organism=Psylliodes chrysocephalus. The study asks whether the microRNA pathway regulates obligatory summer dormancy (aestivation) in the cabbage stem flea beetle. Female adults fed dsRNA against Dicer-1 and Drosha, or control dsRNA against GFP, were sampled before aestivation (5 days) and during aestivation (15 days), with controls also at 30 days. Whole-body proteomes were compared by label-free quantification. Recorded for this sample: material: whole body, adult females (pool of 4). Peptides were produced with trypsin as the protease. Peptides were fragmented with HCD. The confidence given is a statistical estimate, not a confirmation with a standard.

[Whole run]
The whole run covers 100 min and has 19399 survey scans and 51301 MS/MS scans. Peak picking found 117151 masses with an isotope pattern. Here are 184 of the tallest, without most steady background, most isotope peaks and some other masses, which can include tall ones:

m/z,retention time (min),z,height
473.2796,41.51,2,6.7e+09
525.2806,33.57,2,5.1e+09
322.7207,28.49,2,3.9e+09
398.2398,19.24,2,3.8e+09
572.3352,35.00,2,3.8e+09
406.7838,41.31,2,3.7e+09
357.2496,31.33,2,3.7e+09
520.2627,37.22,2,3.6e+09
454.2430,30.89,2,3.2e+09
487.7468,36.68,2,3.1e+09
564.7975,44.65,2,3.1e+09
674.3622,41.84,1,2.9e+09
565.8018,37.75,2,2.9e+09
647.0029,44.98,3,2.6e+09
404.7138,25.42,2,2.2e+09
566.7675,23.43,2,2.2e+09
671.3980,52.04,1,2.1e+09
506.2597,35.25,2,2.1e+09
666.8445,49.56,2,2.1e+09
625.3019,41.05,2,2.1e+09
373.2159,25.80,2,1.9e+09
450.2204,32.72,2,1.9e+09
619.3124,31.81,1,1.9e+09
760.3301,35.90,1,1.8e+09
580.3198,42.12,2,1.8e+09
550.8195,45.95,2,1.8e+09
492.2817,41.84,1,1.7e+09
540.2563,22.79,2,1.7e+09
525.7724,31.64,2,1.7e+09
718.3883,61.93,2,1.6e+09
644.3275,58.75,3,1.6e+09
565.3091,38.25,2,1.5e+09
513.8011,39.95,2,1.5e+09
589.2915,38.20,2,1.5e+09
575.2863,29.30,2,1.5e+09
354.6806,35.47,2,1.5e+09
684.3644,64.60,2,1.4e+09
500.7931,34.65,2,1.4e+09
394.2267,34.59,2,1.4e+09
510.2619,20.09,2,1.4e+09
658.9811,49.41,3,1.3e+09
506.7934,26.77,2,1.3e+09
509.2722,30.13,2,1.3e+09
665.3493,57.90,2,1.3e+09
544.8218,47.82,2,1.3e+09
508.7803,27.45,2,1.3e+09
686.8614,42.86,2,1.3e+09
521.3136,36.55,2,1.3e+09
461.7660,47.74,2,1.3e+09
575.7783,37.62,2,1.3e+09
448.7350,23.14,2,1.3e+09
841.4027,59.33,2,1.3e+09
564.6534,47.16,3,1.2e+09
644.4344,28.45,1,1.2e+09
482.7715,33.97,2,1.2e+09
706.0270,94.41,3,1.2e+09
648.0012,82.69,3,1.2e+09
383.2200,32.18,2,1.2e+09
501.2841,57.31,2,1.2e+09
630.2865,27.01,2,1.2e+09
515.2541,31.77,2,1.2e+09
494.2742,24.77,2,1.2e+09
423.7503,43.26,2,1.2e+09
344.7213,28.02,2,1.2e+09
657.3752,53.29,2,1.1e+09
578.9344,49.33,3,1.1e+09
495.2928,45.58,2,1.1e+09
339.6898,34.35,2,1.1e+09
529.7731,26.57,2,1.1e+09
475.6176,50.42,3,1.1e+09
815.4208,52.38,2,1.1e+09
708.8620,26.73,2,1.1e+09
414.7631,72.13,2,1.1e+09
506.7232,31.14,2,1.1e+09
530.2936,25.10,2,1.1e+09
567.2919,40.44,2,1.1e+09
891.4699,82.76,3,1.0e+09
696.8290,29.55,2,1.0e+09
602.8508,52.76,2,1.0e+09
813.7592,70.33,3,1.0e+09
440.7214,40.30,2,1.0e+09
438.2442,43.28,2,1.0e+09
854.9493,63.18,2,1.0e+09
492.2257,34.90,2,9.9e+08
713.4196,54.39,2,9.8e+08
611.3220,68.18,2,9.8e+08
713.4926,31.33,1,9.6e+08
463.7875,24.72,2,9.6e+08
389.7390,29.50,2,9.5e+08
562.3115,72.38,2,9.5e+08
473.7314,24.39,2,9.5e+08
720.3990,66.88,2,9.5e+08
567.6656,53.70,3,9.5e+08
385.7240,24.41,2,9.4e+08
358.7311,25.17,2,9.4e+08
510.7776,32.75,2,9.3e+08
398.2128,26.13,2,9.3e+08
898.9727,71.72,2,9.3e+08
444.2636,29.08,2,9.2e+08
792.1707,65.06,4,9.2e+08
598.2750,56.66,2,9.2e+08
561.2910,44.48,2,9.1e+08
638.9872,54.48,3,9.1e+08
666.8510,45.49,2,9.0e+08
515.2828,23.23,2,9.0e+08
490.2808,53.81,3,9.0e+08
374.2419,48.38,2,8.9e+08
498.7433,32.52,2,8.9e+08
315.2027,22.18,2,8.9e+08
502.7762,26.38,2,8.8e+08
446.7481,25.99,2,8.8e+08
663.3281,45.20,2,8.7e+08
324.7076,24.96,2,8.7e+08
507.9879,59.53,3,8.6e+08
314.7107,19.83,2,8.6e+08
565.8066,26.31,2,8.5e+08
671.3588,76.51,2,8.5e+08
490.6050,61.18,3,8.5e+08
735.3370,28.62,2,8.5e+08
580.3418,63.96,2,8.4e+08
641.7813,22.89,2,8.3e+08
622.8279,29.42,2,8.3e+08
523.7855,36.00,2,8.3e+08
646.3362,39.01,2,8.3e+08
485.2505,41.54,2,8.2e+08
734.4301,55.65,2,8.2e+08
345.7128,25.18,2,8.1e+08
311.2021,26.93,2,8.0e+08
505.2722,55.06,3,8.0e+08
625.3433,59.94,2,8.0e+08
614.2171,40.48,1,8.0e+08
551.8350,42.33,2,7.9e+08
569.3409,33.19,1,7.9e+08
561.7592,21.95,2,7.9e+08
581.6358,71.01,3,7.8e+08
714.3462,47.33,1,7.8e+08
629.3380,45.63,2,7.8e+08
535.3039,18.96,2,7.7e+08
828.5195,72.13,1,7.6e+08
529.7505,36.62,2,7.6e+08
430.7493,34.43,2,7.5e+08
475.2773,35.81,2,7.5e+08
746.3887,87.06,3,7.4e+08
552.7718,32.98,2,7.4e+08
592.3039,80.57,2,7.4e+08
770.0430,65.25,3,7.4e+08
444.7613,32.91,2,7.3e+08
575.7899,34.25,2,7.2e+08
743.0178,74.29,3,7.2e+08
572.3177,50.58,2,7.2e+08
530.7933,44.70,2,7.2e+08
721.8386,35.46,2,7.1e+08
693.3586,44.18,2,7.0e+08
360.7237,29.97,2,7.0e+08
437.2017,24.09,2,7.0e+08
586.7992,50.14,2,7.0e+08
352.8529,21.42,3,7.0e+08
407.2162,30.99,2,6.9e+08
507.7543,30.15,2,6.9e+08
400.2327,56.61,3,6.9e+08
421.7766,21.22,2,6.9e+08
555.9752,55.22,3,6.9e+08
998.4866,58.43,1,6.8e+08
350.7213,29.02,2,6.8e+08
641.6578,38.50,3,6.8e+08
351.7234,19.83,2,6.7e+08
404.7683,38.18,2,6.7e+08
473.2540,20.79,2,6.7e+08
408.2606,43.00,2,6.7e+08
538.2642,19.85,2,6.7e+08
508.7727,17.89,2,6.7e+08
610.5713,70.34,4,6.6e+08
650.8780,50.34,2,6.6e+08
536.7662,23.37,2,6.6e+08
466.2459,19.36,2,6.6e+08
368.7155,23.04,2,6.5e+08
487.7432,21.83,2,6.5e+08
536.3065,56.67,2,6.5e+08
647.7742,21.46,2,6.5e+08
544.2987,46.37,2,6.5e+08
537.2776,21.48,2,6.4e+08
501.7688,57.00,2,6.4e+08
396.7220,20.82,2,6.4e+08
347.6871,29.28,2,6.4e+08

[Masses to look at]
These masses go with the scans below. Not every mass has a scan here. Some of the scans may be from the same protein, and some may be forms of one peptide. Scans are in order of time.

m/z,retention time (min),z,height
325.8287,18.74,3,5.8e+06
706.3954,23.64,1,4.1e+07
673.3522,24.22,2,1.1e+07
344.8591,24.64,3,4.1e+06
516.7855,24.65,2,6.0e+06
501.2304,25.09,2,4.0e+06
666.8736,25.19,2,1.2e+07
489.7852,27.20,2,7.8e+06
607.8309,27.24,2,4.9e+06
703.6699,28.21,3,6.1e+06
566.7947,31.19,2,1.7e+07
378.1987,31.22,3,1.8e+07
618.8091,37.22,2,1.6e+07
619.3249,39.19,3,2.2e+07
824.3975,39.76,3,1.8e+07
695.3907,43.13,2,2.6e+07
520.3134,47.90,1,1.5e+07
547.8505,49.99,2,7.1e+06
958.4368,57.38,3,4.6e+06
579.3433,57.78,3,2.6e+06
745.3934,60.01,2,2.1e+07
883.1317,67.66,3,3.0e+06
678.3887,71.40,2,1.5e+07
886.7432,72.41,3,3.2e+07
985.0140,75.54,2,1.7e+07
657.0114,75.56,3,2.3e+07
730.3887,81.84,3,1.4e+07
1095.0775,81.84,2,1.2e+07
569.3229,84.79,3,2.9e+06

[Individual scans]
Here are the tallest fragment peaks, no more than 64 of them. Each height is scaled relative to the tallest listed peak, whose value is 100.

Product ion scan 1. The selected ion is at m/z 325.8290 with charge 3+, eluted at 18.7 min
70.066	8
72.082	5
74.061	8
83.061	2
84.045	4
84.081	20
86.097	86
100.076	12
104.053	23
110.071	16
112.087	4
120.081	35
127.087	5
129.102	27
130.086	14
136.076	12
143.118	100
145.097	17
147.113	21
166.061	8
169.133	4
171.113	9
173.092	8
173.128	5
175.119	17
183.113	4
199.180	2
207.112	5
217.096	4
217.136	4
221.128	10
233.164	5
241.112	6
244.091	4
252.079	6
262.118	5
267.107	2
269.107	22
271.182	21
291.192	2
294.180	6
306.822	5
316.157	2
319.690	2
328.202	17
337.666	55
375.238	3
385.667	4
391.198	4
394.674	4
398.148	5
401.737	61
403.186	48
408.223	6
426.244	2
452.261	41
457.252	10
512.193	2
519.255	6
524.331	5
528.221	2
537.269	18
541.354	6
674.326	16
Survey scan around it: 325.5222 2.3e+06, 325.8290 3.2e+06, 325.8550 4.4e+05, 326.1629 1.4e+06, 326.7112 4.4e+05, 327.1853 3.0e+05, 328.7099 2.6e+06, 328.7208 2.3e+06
Ions assigned: y1++ (74.061), imm E-H2O (84.045), imm K-NH3 (84.081), imm L/I (86.097), imm M (104.053), imm H (110.071), imm F (120.081), y1-H2O (129.102), y1-NH3 (130.086), a2 (143.118), y1 (147.113), b2 (171.113), internal MH-CO (241.112), internal EN (244.091), internal NF (262.118), internal HE (267.107), internal MH (269.107), y2 (294.180), y7+++ (306.822), y5++ (337.666), y3-NH3 (391.198), y6-NH3++ (394.674), internal MHE (398.148), y6++ (403.186), y3 (408.223), internal MHEN (512.193), y4-H2O (519.255), internal HENF (528.221), y4 (537.269), y5 (674.326)
Call: GLMHENFK
Estimated confidence: secure
Not ruled out: none
Protein: Carboxylic ester hydrolase (PSYICH_LOCUS5101, A0A9P0GAY5)

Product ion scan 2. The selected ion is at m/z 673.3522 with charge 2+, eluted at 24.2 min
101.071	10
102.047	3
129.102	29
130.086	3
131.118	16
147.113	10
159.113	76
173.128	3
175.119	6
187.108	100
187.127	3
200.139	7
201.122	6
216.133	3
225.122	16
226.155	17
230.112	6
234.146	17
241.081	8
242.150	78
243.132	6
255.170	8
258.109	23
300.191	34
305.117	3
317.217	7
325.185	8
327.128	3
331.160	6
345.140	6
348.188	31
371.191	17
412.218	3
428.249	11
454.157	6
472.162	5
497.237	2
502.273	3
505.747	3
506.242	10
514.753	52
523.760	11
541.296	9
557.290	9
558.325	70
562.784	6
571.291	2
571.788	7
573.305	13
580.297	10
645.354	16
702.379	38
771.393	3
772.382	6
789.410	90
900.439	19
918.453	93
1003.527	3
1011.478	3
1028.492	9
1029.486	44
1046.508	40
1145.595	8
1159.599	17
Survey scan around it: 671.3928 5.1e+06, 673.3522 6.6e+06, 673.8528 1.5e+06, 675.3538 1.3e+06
Ions assigned: imm Q (101.071), y1-H2O (129.102), y1-NH3 (130.086), y1 (147.113), a2 (159.113), b2 (187.108), y2-H2O (216.133), internal QE-CO (230.112), y2 (234.146), internal IQ (242.150), internal QE (258.109), b3 (300.191), internal PLN (325.185), internal QES-H2O (327.128), y3-NH3 (331.160), internal QES (345.140), y3 (348.188), internal IQE (371.191), internal SPLN (412.218), b4 (428.249), y10-H2O++ (514.753), y10++ (523.760), y5-NH3 (541.296), b5 (557.290), y5 (558.325), y11-H2O++ (571.291), y11-NH3++ (571.788), y11++ (580.297), y6 (645.354), y7 (702.379), y8-H2O (771.393), y8-NH3 (772.382), y8 (789.410), y9-H2O (900.439), y9 (918.453), y10-H2O (1028.492), y10-NH3 (1029.486), y10 (1046.508), y11 (1159.599)
Call: SVIQESGSPLNSK
Estimated confidence: secure
Not ruled out: none
Protein: Carboxylic ester hydrolase (PSYICH_LOCUS5101, A0A9P0GAY5)

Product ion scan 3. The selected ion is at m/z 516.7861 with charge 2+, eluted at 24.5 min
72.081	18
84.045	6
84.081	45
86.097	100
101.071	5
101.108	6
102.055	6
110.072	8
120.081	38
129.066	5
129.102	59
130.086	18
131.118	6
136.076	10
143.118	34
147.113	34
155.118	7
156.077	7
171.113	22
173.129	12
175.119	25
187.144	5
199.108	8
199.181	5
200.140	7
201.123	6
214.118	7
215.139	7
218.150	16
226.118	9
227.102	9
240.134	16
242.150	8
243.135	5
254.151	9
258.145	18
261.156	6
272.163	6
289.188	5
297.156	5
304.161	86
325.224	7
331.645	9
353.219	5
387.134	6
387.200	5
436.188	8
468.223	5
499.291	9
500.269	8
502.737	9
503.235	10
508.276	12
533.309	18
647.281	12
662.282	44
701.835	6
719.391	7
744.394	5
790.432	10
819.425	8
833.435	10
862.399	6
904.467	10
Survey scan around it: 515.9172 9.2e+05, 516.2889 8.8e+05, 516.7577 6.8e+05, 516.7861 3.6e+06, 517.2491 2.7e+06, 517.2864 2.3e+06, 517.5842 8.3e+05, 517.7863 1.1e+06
Ions assigned: imm K-NH3 (84.081), a1 (101.108), imm F (120.081), y1-H2O (129.102), y1-NH3 (130.086), y1 (147.113), b2 (200.140), y2-NH3 (201.123), y2 (218.150), y3-NH3 (272.163), y3 (289.188), b3-NH3 (297.156), b4 (500.269), precursor-NH3++ (508.276), y5 (533.309), y6 (719.391), b6 (744.394), y7 (833.435), y8 (904.467)
Call: KANWPFAAK
Estimated confidence: secure
Not ruled out: none
Protein: NADH dehydrogenase [ubiquinone] 1 beta subcomplex subunit 7 (PSYICH_LOCUS15451, A0A9P0DB35)

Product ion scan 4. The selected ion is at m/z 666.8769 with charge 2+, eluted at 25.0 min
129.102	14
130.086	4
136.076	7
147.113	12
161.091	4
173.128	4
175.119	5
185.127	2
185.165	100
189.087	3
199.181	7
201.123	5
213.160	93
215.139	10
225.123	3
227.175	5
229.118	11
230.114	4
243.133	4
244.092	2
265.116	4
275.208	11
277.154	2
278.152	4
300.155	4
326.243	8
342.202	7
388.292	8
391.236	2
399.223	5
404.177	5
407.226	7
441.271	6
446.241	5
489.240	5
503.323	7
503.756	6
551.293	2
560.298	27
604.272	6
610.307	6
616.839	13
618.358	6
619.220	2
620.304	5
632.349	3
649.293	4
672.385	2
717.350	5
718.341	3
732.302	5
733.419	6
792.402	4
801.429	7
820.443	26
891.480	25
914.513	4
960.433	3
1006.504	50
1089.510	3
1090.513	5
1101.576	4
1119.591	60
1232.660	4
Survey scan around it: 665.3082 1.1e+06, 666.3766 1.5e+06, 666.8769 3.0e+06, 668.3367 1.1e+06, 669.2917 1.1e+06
Ions assigned: y1-H2O (129.102), y1-NH3 (130.086), y1 (147.113), internal ST-CO (161.091), a2 (185.165), internal ST (189.087), internal LL-CO (199.181), internal LD-CO (201.123), b2 (213.160), internal LL (227.175), internal LD (229.118), y2 (275.208), internal LDA (300.155), b3 (326.243), internal LLD (342.202), y3 (388.292), b4 (441.271), y8++ (446.241), y4 (503.323), y9++ (503.756), y10-H2O++ (551.293), y10++ (560.298), y11++ (616.839), y7 (820.443), y8 (891.480), y9 (1006.504), y10-H2O (1101.576), y10 (1119.591)
Call: VLLDASTEDIKK with an M+1 precursor
Estimated confidence: secure
Not ruled out: none
Protein: Carboxylic ester hydrolase (PSYICH_LOCUS5101, A0A9P0GAY5)

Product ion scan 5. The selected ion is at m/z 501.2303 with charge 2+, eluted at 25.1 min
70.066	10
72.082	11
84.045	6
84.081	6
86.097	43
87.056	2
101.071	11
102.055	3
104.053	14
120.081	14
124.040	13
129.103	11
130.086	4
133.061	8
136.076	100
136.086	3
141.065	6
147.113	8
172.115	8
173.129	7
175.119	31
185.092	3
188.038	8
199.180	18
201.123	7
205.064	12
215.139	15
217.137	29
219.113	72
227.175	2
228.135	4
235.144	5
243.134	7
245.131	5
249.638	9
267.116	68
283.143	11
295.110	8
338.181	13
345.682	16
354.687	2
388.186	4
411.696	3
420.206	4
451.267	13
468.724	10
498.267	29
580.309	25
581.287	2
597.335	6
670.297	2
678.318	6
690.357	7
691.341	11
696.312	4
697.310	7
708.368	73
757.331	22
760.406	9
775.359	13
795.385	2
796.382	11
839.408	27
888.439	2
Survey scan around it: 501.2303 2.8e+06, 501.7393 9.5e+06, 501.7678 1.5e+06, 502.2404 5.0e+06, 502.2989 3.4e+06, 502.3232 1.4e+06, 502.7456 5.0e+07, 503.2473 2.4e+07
Ions assigned: none made
Call: none found

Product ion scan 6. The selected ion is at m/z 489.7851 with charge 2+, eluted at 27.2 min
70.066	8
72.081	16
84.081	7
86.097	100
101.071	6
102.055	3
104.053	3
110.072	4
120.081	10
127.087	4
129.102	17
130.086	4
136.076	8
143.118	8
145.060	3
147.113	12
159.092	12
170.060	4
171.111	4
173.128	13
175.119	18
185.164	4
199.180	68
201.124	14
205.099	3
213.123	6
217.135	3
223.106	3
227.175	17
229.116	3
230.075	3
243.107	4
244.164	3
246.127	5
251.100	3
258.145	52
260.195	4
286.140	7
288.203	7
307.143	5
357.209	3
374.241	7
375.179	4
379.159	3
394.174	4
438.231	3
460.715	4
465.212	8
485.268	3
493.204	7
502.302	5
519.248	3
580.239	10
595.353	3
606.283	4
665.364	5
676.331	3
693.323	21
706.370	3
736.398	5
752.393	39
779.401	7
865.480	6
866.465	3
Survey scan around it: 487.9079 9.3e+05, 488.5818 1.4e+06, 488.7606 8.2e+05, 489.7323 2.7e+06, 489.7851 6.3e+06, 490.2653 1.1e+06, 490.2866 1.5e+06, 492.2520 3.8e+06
Ions assigned: imm K-NH3 (84.081), imm L/I (86.097), imm Q (101.071), y1-H2O (129.102), y1-NH3 (130.086), imm Y (136.076), y1 (147.113), internal LS-CO (173.128), a2 (199.180), internal LS (201.124), b2 (227.175), internal QN (243.107), y2 (260.195), y3-NH3 (357.209), y3 (374.241), internal SYQ (379.159), y4-NH3 (485.268), internal SYQN (493.204), y4 (502.302), y5 (665.364), y6 (752.393), y7 (865.480)
Call: LLSYQNIK
Estimated confidence: secure
Not ruled out: none
Protein: Carboxylic ester hydrolase (PSYICH_LOCUS5101, A0A9P0GAY5)

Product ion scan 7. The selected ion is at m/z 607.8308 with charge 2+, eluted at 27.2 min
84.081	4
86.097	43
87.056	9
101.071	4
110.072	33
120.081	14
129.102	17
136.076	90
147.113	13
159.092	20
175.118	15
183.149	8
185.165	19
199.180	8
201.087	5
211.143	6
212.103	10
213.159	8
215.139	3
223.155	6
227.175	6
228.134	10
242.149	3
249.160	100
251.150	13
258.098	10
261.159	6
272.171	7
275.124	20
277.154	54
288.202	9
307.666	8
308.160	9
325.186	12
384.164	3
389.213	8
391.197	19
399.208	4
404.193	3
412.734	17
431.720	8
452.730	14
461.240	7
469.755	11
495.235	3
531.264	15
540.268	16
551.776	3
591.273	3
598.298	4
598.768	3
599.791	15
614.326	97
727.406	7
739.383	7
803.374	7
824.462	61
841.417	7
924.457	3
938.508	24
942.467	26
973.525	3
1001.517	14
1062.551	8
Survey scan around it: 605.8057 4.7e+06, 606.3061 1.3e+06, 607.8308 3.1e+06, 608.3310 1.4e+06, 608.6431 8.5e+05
Ions assigned: imm K-NH3 (84.081), imm L/I (86.097), imm N (87.056), imm Q (101.071), y1-H2O (129.102), imm Y (136.076), y1 (147.113), internal PL-CO (183.149), internal PL (211.143), internal NP (212.103), internal LN (228.134), a2 (249.160), b2 (277.154), y6++ (307.666), internal LNP (325.186), y4 (389.213), b3 (391.197), y8++ (412.734), y9-NH3++ (461.240), y9++ (469.755), y6 (614.326), y7 (727.406), y8 (824.462), y9 (938.508)
Call: YLNPLPQNGAK
Estimated confidence: secure
Not ruled out: none
Protein: Carboxylic ester hydrolase (PSYICH_LOCUS5101, A0A9P0GAY5)

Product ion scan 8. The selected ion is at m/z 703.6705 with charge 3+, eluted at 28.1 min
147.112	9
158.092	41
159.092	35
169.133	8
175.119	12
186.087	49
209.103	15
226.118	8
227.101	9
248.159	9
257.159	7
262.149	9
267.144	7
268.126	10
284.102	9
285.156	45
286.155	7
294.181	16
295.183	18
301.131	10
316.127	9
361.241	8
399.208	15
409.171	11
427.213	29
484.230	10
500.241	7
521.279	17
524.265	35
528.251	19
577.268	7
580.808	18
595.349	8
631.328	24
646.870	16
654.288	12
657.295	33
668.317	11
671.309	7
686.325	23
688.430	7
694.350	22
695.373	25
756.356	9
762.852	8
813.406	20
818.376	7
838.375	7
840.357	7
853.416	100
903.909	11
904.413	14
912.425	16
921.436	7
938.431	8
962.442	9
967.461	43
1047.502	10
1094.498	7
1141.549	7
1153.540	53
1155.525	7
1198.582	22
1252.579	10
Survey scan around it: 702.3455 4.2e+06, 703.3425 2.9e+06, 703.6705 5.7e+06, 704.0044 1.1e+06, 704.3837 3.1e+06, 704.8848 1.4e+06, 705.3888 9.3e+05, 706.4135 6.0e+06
Ions assigned: a2 (158.092), imm W (159.092), y1 (175.119), b2 (186.087), a3 (257.159), y2 (262.149), b3-H2O (267.144), b3-NH3 (268.126), b3 (285.156), internal VW (286.155), internal WN (301.131), y3 (399.208), y7++ (427.213), y8++ (484.230), y4 (528.251), y9++ (577.268), y5 (657.295), y11-H2O++ (668.317), y6 (756.356), y13++ (762.852), y14-NH3++ (818.376), b9-H2O (838.375), y7 (853.416), y16-NH3++ (903.909), y16-NH3++ iso1 (904.413), y16++ (912.425), b10-NH3 (938.431), y8 (967.461), b11 (1141.549), y9 (1153.540)
Call: NAVGNQGNTVWNPVEEHSR with an M+1 precursor
Estimated confidence: secure
Not ruled out: none
Protein: Carboxylic ester hydrolase (PSYICH_LOCUS5101, A0A9P0GAY5)

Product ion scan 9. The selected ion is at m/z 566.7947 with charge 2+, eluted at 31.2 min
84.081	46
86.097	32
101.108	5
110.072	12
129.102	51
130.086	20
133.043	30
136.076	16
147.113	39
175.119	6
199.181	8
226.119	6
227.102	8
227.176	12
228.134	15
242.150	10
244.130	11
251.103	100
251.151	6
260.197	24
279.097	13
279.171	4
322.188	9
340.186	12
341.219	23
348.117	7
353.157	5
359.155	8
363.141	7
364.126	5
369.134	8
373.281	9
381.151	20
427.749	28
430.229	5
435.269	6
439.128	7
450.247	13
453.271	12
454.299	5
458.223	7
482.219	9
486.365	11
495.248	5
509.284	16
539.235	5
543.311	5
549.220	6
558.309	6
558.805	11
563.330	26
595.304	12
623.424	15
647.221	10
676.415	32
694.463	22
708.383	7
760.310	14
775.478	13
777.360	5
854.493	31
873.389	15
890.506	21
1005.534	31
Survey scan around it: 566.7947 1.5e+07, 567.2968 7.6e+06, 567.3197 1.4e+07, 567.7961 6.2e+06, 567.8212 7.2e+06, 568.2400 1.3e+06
Ions assigned: imm K-NH3 (84.081), imm L/I (86.097), imm K (101.108), imm H (110.072), y1-H2O (129.102), y1-NH3 (130.086), imm C(cam) (133.043), imm Y (136.076), y1 (147.113), internal LL-CO (199.181), internal LL (227.176), a2 (251.103), internal HL (251.151), y2 (260.197), b2 (279.097), internal AHL (322.188), internal C[+57.0215]AH (369.134), y3 (373.281), y7++ (427.749), internal AHLL (435.269), b3 (439.128), internal C[+57.0215]AHL (482.219), y4 (486.365), y8++ (509.284), y5 (623.424), b5 (647.221), y6 (694.463), b6 (760.310), y7 (854.493), b7 (873.389)
Call: DYC[+57.0215]AHLLLK
Estimated confidence: secure
Not ruled out: none
Protein: NADH dehydrogenase [ubiquinone] 1 beta subcomplex subunit 7 (PSYICH_LOCUS15451, A0A9P0DB35)
Likely interfering peptide: KDDVILFAGR (2+), giving y1 (175.119), b2 (244.130), b3 (359.155), y4 (450.247), b4 (458.223), y5 (563.330), y6 (676.415), y7 (775.478), y8 (890.506), y9 (1005.534)

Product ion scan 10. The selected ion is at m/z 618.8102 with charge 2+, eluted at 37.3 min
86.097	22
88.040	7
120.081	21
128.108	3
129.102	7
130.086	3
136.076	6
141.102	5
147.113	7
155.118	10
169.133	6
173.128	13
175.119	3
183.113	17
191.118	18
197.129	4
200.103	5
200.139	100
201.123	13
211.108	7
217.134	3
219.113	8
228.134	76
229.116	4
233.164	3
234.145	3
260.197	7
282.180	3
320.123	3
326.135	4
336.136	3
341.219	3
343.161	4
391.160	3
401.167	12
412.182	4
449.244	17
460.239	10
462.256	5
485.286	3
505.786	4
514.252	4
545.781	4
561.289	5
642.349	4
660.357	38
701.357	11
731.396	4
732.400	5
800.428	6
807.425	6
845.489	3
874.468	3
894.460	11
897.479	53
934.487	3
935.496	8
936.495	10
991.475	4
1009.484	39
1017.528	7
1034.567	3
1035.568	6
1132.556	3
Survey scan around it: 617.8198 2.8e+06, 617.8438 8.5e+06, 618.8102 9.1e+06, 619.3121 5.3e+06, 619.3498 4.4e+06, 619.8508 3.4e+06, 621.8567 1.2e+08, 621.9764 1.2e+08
Ions assigned: imm L/I (86.097), imm D (88.040), imm F (120.081), y1-H2O (129.102), y1-NH3 (130.086), y1 (147.113), a2 (200.139), b2-NH3 (211.108), b2 (228.134), y2 (260.197), b3-NH3 (326.135), b3 (343.161), internal PTSD (401.167), b4-H2O (412.182), y4 (462.256), internal PTSDL (514.252), y6-H2O (642.349), y6 (660.357), y7 (807.425), y8 (894.460), y9-H2O (991.475), y9 (1009.484)
Call: NIDSFPTSDLK
Estimated confidence: secure
Not ruled out: none
Protein: Carboxylic ester hydrolase (PSYICH_LOCUS5101, A0A9P0GAY5)
Likely interfering peptide: AFGDLAVTPESK (2+), giving b2 (219.113), y2 (234.145), b4 (391.160), y4 (460.239), y5 (561.289), y7 (731.396)

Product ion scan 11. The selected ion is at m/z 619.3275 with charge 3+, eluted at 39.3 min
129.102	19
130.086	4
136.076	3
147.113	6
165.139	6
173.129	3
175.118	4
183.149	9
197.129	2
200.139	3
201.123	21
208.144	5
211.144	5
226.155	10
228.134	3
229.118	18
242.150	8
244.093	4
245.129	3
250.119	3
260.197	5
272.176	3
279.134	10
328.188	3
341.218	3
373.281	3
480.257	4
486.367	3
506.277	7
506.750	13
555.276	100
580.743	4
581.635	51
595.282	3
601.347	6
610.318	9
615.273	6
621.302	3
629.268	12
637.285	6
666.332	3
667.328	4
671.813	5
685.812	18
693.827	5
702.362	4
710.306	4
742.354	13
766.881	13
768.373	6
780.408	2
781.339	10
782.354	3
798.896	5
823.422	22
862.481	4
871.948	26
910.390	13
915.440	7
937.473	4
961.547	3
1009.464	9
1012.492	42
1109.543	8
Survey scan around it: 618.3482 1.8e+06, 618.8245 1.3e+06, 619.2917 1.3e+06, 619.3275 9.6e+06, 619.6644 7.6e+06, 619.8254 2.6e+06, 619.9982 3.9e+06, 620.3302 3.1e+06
Relative to scan 9, this peptide measures about 723.39 Da heavier. The peaks in common include scan 9's y1, y2, y3 and y4.
Ions assigned: y1-H2O (129.102), y1-NH3 (130.086), imm Y (136.076), y1 (147.113), a2 (183.149), b2 (211.144), y2 (260.197), y3 (373.281), y4 (486.367), y14+++ (581.635), b11++ (685.812), y11++ (702.362), b12++ (742.354), y12++ (766.881), b13++ (798.896), y13++ (823.422), y14++ (871.948)
Call: IPLEDRDYC[+57.0215]AHLLLK
Estimated confidence: secure
Not ruled out: none
Protein: NADH dehydrogenase [ubiquinone] 1 beta subcomplex subunit 7 (PSYICH_LOCUS15451, A0A9P0DB35)

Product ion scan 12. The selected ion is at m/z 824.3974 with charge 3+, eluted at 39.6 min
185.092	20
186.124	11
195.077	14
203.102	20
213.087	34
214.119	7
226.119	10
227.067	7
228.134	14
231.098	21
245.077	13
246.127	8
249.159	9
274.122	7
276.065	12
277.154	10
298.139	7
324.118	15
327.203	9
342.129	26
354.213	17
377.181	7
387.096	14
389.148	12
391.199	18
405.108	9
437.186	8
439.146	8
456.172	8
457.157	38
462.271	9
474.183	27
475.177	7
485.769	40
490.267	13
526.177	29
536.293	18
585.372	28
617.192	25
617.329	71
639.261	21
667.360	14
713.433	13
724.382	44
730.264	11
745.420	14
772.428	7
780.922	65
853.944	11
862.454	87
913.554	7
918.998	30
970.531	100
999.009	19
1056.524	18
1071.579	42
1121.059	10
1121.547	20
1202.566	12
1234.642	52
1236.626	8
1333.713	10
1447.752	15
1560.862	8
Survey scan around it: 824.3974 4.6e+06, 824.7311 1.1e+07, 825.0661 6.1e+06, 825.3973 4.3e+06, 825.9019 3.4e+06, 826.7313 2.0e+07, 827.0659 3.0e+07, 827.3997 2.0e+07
Ions assigned: internal NV-CO (186.124), a2 (203.102), b2-H2O (213.087), internal NV (214.119), internal PQ (226.119), internal ED-H2O (227.067), internal LN (228.134), b2 (231.098), internal ED (245.077), internal C[+57.0215]L-CO (246.127), internal LY-CO (249.159), internal C[+57.0215]L (274.122), internal DC[+57.0215] (276.065), internal LY (277.154), internal LNV (327.203), b3-H2O (342.129), internal PQK (354.213), internal NVY (377.181), internal EDC[+57.0215]-H2O (387.096), internal DC[+57.0215]L (389.148), internal YLN (391.199), internal EDC[+57.0215] (405.108), internal C[+57.0215]LY (437.186), b4-H2O (457.157), y9++ (485.769), internal YLNV (490.267), y10++ (536.293), b5-H2O (617.192), y6 (617.329), y12++ (667.360), y13++ (724.382), b6-H2O (730.264), y7 (745.420), y14++ (780.922), y15-NH3++ (853.944), y15++ (862.454), y16++ (918.998), y9 (970.531), y17++ (999.009), y18++ (1056.524), y10 (1071.579), y11 (1234.642), y12 (1333.713), y13 (1447.752)
Call: ETEDC[+57.0215]LYLNVYTPQKPGSTQK
Estimated confidence: secure
Not ruled out: none
Protein: Carboxylic ester hydrolase (PSYICH_LOCUS5101, A0A9P0GAY5)

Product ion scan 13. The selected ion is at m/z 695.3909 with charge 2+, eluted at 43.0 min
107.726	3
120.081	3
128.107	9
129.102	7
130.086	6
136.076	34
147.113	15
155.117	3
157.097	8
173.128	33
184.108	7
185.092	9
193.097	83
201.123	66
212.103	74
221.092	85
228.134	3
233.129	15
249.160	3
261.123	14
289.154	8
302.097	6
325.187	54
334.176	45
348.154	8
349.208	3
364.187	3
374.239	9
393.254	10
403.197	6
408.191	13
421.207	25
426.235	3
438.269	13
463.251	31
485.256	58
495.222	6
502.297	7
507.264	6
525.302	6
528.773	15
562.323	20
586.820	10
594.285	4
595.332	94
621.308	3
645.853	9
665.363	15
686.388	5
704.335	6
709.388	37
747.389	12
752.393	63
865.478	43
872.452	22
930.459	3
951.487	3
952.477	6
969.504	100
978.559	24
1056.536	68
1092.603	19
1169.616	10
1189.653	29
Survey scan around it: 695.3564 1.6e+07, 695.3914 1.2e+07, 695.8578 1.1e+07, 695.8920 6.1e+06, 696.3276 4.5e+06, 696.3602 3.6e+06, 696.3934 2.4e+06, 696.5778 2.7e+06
Compared with scan 6, the neutral mass is about 411.21 Da heavier. The peaks in common include that scan's y1, y3, y4, y5, y6 and y7.
Ions assigned: y1-H2O (129.102), y1-NH3 (130.086), imm Y (136.076), y1 (147.113), a2 (173.128), b2 (201.123), internal PNL (325.187), internal LSY (364.187), y3 (374.239), internal TPNL (426.235), internal PNLL (438.269), y4 (502.297), b5 (525.302), y10-NH3++ (586.820), y10++ (595.332), y11++ (645.853), y5 (665.363), precursor-H2O++ (686.388), y6 (752.393), y7 (865.478), y8 (978.559), y9 (1092.603), y10 (1189.653)
Call: VTPNLLSYQNIK
Estimated confidence: secure
Not ruled out: none
Protein: Carboxylic ester hydrolase (PSYICH_LOCUS5101, A0A9P0GAY5)
Likely interfering peptide: GYISPYFVNTTK (2+), giving b2 (221.092), b3 (334.176), y3 (349.208), b4 (421.207), y4 (463.251), y5 (562.323), y6 (709.388), y7 (872.452), y8 (969.504), y9 (1056.536), y10 (1169.616)

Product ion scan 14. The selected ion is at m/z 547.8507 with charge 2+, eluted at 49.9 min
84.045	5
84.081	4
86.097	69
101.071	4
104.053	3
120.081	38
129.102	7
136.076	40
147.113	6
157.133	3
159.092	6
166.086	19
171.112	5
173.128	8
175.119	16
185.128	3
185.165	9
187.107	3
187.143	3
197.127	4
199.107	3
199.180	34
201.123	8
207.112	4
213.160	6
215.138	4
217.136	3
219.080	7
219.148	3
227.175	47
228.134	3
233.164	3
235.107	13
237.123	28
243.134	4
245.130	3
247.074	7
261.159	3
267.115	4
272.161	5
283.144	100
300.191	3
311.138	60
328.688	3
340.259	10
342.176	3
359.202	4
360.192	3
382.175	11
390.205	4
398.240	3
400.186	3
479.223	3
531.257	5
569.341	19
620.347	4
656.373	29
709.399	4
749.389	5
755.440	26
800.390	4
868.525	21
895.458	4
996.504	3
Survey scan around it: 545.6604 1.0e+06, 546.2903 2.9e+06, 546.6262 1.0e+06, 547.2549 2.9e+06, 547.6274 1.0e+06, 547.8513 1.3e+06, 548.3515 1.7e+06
Ions assigned: imm L/I (86.097), y1 (175.119), a2 (199.180), b2 (227.175), internal IVS (300.191), y6++ (328.688), b3 (340.259), y3-NH3 (342.176), y3 (359.202), y5 (569.341), y6 (656.373), y7 (755.440), y8 (868.525)
Call: ILIVSPLPSR
Estimated confidence: secure
Not ruled out: none
Protein: UDP-glucuronosyltransferase (PSYICH_LOCUS2902, A0A9P0CH27)

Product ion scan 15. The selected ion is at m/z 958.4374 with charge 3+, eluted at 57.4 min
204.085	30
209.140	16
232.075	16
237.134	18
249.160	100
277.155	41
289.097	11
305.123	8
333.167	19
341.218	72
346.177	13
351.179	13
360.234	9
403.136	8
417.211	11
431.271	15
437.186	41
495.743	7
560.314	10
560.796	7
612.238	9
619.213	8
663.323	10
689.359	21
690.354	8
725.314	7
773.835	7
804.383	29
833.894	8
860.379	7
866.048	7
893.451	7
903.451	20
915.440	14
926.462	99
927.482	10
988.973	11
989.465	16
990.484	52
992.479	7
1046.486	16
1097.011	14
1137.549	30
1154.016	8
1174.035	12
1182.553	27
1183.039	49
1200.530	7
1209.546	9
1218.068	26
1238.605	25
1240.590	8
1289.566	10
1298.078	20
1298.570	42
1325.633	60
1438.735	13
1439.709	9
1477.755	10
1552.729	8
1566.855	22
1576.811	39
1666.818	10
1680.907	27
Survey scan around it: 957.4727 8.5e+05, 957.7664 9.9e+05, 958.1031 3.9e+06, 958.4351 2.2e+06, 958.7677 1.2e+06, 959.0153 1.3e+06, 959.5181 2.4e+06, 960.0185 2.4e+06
Ions assigned: none made
Call: unassigned

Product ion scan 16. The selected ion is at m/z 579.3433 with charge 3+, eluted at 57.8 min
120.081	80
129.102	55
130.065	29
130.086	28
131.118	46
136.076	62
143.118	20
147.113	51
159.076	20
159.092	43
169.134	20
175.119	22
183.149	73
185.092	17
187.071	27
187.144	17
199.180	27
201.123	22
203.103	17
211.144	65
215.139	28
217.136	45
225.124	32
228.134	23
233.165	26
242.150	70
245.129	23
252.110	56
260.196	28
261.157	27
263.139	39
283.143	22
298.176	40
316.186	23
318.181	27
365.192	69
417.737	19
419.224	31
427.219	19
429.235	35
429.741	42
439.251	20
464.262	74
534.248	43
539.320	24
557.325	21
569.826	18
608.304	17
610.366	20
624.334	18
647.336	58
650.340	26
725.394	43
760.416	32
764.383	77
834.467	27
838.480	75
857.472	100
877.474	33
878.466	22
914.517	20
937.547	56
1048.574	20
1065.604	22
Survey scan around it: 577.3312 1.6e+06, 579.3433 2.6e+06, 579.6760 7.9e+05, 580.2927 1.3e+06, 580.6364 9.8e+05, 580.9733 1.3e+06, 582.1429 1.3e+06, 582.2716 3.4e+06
Ions assigned: y1-H2O (129.102), y1-NH3 (130.086), y1 (147.113), b2-NH3 (225.124), b2 (242.150), y2 (260.196), internal TTL-H2O (298.176), internal TTL (316.186), b4-NH3 (427.219), internal NHVI (464.262), b5-H2O (539.320), b5 (557.325), y5 (610.366), y6 (725.394), y7 (838.480), y8 (937.547), y9-NH3 (1048.574), y9 (1065.604)
Call: IQTTLLQVLDNHVIK with an M+1 precursor
Estimated confidence: secure
Not ruled out: none
Protein: Large ribosomal subunit protein uL3m (PSYICH_LOCUS9645, A0A9P0D3H6)

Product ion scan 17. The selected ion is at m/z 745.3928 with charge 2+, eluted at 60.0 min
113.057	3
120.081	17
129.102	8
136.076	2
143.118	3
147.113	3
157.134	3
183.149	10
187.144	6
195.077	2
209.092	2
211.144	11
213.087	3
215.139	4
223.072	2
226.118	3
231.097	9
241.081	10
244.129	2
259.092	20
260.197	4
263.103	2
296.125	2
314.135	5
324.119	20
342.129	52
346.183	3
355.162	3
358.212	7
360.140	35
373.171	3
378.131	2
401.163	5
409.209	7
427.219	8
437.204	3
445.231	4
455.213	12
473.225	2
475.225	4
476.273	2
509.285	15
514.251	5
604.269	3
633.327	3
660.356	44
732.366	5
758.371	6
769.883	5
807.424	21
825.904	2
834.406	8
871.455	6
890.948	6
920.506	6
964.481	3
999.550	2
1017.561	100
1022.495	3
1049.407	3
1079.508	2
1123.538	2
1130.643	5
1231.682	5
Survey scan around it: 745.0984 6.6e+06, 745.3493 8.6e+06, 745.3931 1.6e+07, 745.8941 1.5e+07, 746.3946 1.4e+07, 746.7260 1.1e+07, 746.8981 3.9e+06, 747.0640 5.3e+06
Ions assigned: imm F (120.081), y1-H2O (129.102), y1 (147.113), internal LP-CO (183.149), internal TL-CO (187.144), internal LP (211.144), internal TL (215.139), a2 (231.097), b2-H2O (241.081), b2 (259.092), y2 (260.197), b3-H2O (342.129), internal PLF (358.212), b3 (360.140), a4 (445.231), b4-H2O (455.213), b4 (473.225), y4 (476.273), y9++ (509.285), internal PSSEI (514.251), y6 (660.356), y7 (807.424), y8 (920.506), y9-H2O (999.550), y9 (1017.561), y10 (1130.643), y11 (1231.682)
Call: EETLPLFPSSEIK
Estimated confidence: secure
Not ruled out: none
Protein: 40S ribosomal protein S3 (PSYICH_LOCUS3492, A0A9P0G4L9)

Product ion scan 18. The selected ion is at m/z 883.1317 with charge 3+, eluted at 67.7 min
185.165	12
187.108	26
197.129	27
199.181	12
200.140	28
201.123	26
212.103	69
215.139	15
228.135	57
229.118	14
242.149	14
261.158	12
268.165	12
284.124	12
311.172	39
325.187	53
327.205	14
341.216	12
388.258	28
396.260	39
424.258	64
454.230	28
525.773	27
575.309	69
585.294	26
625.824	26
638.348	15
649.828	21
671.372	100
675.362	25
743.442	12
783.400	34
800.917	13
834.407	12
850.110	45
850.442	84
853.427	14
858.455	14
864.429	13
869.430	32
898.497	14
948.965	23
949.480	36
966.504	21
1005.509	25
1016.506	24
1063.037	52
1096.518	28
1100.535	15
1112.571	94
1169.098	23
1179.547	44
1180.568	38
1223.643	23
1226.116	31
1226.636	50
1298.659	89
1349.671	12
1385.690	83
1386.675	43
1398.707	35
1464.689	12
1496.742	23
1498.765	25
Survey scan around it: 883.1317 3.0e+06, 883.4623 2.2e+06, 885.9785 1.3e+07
Ions assigned: b2 (197.129), internal NI-CO (200.140), internal IS (201.123), internal PN (212.103), internal NI (228.135), internal DI (229.118), internal LQ (242.149), internal PAD (284.124), b3 (311.172), internal PNI (325.187), internal NIV (327.205), y3 (388.258), a4 (396.260), b4 (424.258), internal ENLP (454.230), b11++ (575.309), b6 (638.348), y12++ (649.828), y6 (671.372), b13++ (675.362), y24+++ (850.110), y24+++ iso1 (850.442), y8 (898.497), y18++ (948.965), y19++ (1005.509), y20++ (1063.037), y21++ (1112.571), y22++ (1169.098), y23++ (1226.116), y12 (1298.659), y13 (1385.690), y14 (1498.765)
Call: VPNIVDIGGFHISPSSENLPADLQK
Estimated confidence: secure
Not ruled out: none
Protein: UDP-glucuronosyltransferase (PSYICH_LOCUS2902, A0A9P0CH27)

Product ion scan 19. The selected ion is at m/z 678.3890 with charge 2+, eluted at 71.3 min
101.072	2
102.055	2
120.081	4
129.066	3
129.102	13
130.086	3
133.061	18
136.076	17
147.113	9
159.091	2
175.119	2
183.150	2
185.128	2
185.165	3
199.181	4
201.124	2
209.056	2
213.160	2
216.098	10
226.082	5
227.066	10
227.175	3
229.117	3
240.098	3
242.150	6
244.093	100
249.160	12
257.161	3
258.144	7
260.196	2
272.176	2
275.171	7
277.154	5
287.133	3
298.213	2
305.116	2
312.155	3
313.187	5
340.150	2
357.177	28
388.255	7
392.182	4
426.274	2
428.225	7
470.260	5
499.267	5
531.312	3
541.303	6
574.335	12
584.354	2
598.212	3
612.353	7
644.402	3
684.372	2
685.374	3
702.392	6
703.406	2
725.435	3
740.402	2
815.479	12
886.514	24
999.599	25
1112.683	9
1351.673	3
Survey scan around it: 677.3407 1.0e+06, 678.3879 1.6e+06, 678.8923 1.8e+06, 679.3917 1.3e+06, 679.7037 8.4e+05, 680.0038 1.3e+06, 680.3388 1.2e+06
Ions assigned: imm Q (101.072), y1-H2O (129.102), y1-NH3 (130.086), y1 (147.113), imm W (159.091), internal LA (185.128), internal IL-CO (199.181), a2 (216.098), b2-H2O (226.082), b2-NH3 (227.066), internal IL (227.175), internal QI (242.150), b2 (244.093), y2-H2O (257.161), y2-NH3 (258.144), y2 (275.171), internal ILA (298.213), internal ALQ (313.187), b3-NH3 (340.150), b3 (357.177), y3 (388.255), internal QILA (426.274), b4 (470.260), internal ALQW (499.267), b5 (541.303), y4 (574.335), y5 (702.392), y6 (815.479), y7 (886.514), y8 (999.599), y9 (1112.683)
Call: DQILALQWIQK
Estimated confidence: secure
Not ruled out: none
Protein: Carboxylic ester hydrolase (PSYICH_LOCUS5101, A0A9P0GAY5)

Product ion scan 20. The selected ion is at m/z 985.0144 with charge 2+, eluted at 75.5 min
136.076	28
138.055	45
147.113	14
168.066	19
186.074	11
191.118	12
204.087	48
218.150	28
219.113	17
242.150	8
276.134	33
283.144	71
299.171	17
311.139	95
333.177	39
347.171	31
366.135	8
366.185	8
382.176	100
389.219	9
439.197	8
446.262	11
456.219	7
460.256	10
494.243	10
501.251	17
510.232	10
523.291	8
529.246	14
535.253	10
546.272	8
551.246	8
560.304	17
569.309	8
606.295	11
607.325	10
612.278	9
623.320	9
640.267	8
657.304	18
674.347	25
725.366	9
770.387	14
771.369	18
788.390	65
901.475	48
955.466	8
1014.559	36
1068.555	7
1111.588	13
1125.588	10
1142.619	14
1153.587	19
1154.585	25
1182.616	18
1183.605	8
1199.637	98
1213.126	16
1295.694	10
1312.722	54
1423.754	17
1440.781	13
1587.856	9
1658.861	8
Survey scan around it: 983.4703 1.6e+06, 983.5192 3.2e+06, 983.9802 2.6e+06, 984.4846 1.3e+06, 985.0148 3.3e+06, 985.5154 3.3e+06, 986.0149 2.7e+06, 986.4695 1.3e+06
Ions assigned: imm Y (136.076), y1 (147.113), internal FA-CO (191.118), y2 (218.150), internal FA (219.113), internal QL (242.150), internal FQ (276.134), a2 (283.144), internal QLG (299.171), b2 (311.139), y3 (333.177), internal AFQ (347.171), b3 (382.176), internal FQL (389.219), y4 (446.262), internal INNN (456.219), internal AFQL (460.256), internal FAFQ (494.243), a4 (501.251), b4 (529.246), y5 (560.304), b5 (657.304), y6 (674.347), b6 (770.387), y7-NH3 (771.369), y7 (788.390), y8 (901.475), b8 (955.466), y9 (1014.559), b9 (1068.555), y10-NH3 (1125.588), y10 (1142.619), y11-NH3 (1182.616), y11 (1199.637), y12 (1312.722), y13-NH3 (1423.754), y13 (1440.781), y14 (1587.856)
Call: YFAFQLGQLINNNIDAK
Estimated confidence: secure
Not ruled out: none
Protein: Carboxylic ester hydrolase (PSYICH_LOCUS5101, A0A9P0GAY5)

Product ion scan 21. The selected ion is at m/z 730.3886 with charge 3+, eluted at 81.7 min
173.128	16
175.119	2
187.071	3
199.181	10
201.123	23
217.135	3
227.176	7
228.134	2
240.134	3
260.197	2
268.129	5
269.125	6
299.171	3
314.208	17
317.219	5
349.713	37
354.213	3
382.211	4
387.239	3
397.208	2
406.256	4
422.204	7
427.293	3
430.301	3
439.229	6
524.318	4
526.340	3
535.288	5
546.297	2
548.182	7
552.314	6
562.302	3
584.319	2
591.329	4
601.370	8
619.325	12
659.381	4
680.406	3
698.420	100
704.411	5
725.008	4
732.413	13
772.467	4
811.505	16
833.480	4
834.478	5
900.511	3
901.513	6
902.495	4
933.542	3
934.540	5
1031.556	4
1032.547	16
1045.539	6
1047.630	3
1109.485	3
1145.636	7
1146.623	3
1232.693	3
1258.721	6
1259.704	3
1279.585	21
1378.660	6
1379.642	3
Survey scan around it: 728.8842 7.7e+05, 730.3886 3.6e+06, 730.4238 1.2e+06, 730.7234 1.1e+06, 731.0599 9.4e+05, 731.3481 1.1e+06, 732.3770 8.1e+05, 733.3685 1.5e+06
Ions assigned: internal IS-CO (173.128), internal IS (201.123), internal NL (228.134), y2 (260.197), internal PGN (269.125), y3 (317.219), y7++ (349.713), internal LPGN (382.211), y8++ (406.256), y4 (430.301), internal PGNLG (439.229), internal PGNLGI (552.314), y11-NH3++ (562.302), a6 (591.329), y6 (601.370), b6 (619.325), y7 (698.420), a7 (704.411), b7 (732.413), y8 (811.505), b12 (1279.585), b13 (1378.660)
Call: LGPFGFISTEDDVLPGNLGIK
Estimated confidence: probable
Not ruled out: none
Protein: Carboxylic ester hydrolase (PSYICH_LOCUS5101, A0A9P0GAY5)

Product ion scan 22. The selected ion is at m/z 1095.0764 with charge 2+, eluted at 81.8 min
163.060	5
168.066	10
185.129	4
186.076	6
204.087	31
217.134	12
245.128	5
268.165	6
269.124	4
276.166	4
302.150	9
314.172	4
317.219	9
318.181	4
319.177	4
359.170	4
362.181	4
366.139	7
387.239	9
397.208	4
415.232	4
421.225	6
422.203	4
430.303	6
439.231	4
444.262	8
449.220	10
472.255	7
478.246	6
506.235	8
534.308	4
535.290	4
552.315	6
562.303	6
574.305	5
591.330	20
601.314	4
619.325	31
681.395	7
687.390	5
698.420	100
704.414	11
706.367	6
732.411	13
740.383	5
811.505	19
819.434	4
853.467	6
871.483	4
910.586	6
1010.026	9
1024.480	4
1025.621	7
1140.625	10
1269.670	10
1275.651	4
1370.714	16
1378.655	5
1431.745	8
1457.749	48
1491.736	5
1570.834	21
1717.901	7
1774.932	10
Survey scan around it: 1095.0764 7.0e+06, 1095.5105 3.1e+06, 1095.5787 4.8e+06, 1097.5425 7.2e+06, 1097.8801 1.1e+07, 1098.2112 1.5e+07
The same neutral mass as scan 21, in a different charge state and at about the same time. The peaks in common include scan 21's b6, b7, b13, y3, y4, y7 and y8.
Ions assigned: internal PF-CO (217.134), internal PF (245.128), b3 (268.165), internal PGN (269.124), internal GPF (302.150), y3 (317.219), internal GFI (318.181), internal GPFG (359.170), a4 (387.239), b4 (415.232), y4 (430.303), internal PGNLG (439.231), a5 (444.262), internal PFGF (449.220), b5 (472.255), internal PGNLGI (552.315), y11-NH3++ (562.303), a6 (591.330), b6-H2O (601.314), b6 (619.325), y7-NH3 (681.395), y7 (698.420), a7 (704.414), b7 (732.411), y8 (811.505), b8 (819.434), y19++ (1010.026), y11 (1140.625), y12 (1269.670), y13 (1370.714), b13 (1378.655), y14 (1457.749), b14 (1491.736), y15 (1570.834), y16 (1717.901), y17 (1774.932)
Call: LGPFGFISTEDDVLPGNLGIK
Estimated confidence: secure
Not ruled out: none
Protein: Carboxylic ester hydrolase (PSYICH_LOCUS5101, A0A9P0GAY5)

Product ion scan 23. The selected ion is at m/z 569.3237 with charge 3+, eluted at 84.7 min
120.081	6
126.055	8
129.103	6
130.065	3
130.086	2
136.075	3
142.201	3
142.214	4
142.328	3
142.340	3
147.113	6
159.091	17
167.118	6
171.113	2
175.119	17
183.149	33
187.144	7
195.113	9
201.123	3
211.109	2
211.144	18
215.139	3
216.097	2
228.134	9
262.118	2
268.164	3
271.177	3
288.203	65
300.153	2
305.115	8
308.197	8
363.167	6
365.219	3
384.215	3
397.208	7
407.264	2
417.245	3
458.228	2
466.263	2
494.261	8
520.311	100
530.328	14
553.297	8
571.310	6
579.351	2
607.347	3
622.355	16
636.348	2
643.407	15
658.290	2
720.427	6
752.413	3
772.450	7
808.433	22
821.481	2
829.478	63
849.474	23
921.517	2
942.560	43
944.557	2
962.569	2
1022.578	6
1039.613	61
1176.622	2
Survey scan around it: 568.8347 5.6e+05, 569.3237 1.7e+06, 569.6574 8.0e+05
Ions assigned: imm F (120.081), y1-H2O (129.103), y1-NH3 (130.086), y1 (147.113), imm W (159.091), b2-NH3 (211.109), b2 (228.134), y3 (407.264), b4 (458.228), b5-H2O (553.297), b5 (571.310), y5 (622.355), y6 (808.433), y7 (921.517)
Call: VQETILTLWTNFIK
Estimated confidence: favoured
Not ruled out: VQETLLTLWTNFIK, outside chance
The sequence fits with Ile and with Leu.
Protein: Carboxylic ester hydrolase (PSYICH_LOCUS5101, A0A9P0GAY5)

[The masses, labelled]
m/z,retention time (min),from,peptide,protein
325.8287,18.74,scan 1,GLMHENFK,Carboxylic ester hydrolase (A0A9P0GAY5)
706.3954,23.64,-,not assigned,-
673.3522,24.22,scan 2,SVIQESGSPLNSK,Carboxylic ester hydrolase (A0A9P0GAY5)
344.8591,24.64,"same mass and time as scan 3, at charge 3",KANWPFAAK,NADH dehydrogenase [ubiquinone] 1 beta subcomplex subunit 7 (A0A9P0DB35)
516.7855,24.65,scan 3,KANWPFAAK,NADH dehydrogenase [ubiquinone] 1 beta subcomplex subunit 7 (A0A9P0DB35)
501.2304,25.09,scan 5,not assigned,-
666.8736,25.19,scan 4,VLLDASTEDIKK with an M+1 precursor,Carboxylic ester hydrolase (A0A9P0GAY5)
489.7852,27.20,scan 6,LLSYQNIK,Carboxylic ester hydrolase (A0A9P0GAY5)
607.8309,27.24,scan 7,YLNPLPQNGAK,Carboxylic ester hydrolase (A0A9P0GAY5)
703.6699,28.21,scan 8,NAVGNQGNTVWNPVEEHSR with an M+1 precursor,Carboxylic ester hydrolase (A0A9P0GAY5)
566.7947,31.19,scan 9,DYC[+57.0215]AHLLLK,NADH dehydrogenase [ubiquinone] 1 beta subcomplex subunit 7 (A0A9P0DB35)
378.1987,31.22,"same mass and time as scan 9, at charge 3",DYC[+57.0215]AHLLLK,NADH dehydrogenase [ubiquinone] 1 beta subcomplex subunit 7 (A0A9P0DB35)
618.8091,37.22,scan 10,NIDSFPTSDLK,Carboxylic ester hydrolase (A0A9P0GAY5)
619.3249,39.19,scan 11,IPLEDRDYC[+57.0215]AHLLLK,NADH dehydrogenase [ubiquinone] 1 beta subcomplex subunit 7 (A0A9P0DB35)
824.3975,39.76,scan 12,ETEDC[+57.0215]LYLNVYTPQKPGSTQK,Carboxylic ester hydrolase (A0A9P0GAY5)
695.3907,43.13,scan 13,VTPNLLSYQNIK,Carboxylic ester hydrolase (A0A9P0GAY5)
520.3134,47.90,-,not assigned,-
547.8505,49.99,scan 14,ILIVSPLPSR,UDP-glucuronosyltransferase (A0A9P0CH27)
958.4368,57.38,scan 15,not assigned,-
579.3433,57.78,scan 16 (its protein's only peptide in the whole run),IQTTLLQVLDNHVIK with an M+1 precursor,Large ribosomal subunit protein uL3m (A0A9P0D3H6) (rests on one peptide)
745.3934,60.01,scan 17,EETLPLFPSSEIK,40S ribosomal protein S3 (A0A9P0G4L9)
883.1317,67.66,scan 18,VPNIVDIGGFHISPSSENLPADLQK,UDP-glucuronosyltransferase (A0A9P0CH27)
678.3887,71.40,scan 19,DQILALQWIQK,Carboxylic ester hydrolase (A0A9P0GAY5)
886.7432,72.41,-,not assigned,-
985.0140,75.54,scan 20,YFAFQLGQLINNNIDAK,Carboxylic ester hydrolase (A0A9P0GAY5)
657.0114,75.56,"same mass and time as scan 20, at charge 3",YFAFQLGQLINNNIDAK,Carboxylic ester hydrolase (A0A9P0GAY5)
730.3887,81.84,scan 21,LGPFGFISTEDDVLPGNLGIK,Carboxylic ester hydrolase (A0A9P0GAY5)
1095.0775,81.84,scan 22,LGPFGFISTEDDVLPGNLGIK,Carboxylic ester hydrolase (A0A9P0GAY5)
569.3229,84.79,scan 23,VQETILTLWTNFIK (I or L uncertain),Carboxylic ester hydrolase (A0A9P0GAY5)

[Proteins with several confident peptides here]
- Scans 1, 2, 4, 6, 7, 8, 10, 12, 13, 19, 20, 21, 22 and 23: 13 peptides of Carboxylic ester hydrolase (PSYICH_LOCUS5101, A0A9P0GAY5). These scans cover residues 101-121, 163-194, 233-245, 253-269, 278-289, 301-319, 325-332, 471-506 and 510-521 of its 551 residues.
- Scans 3, 9 and 11: 3 peptides of NADH dehydrogenase [ubiquinone] 1 beta subcomplex subunit 7 (PSYICH_LOCUS15451, A0A9P0DB35). These scans cover residues 58-72 and 78-86 of its 121 residues.
- Scans 14 and 18: 2 peptides of UDP-glucuronosyltransferase (PSYICH_LOCUS2902, A0A9P0CH27). These scans cover residues 22-31 and 256-280 of its 514 residues.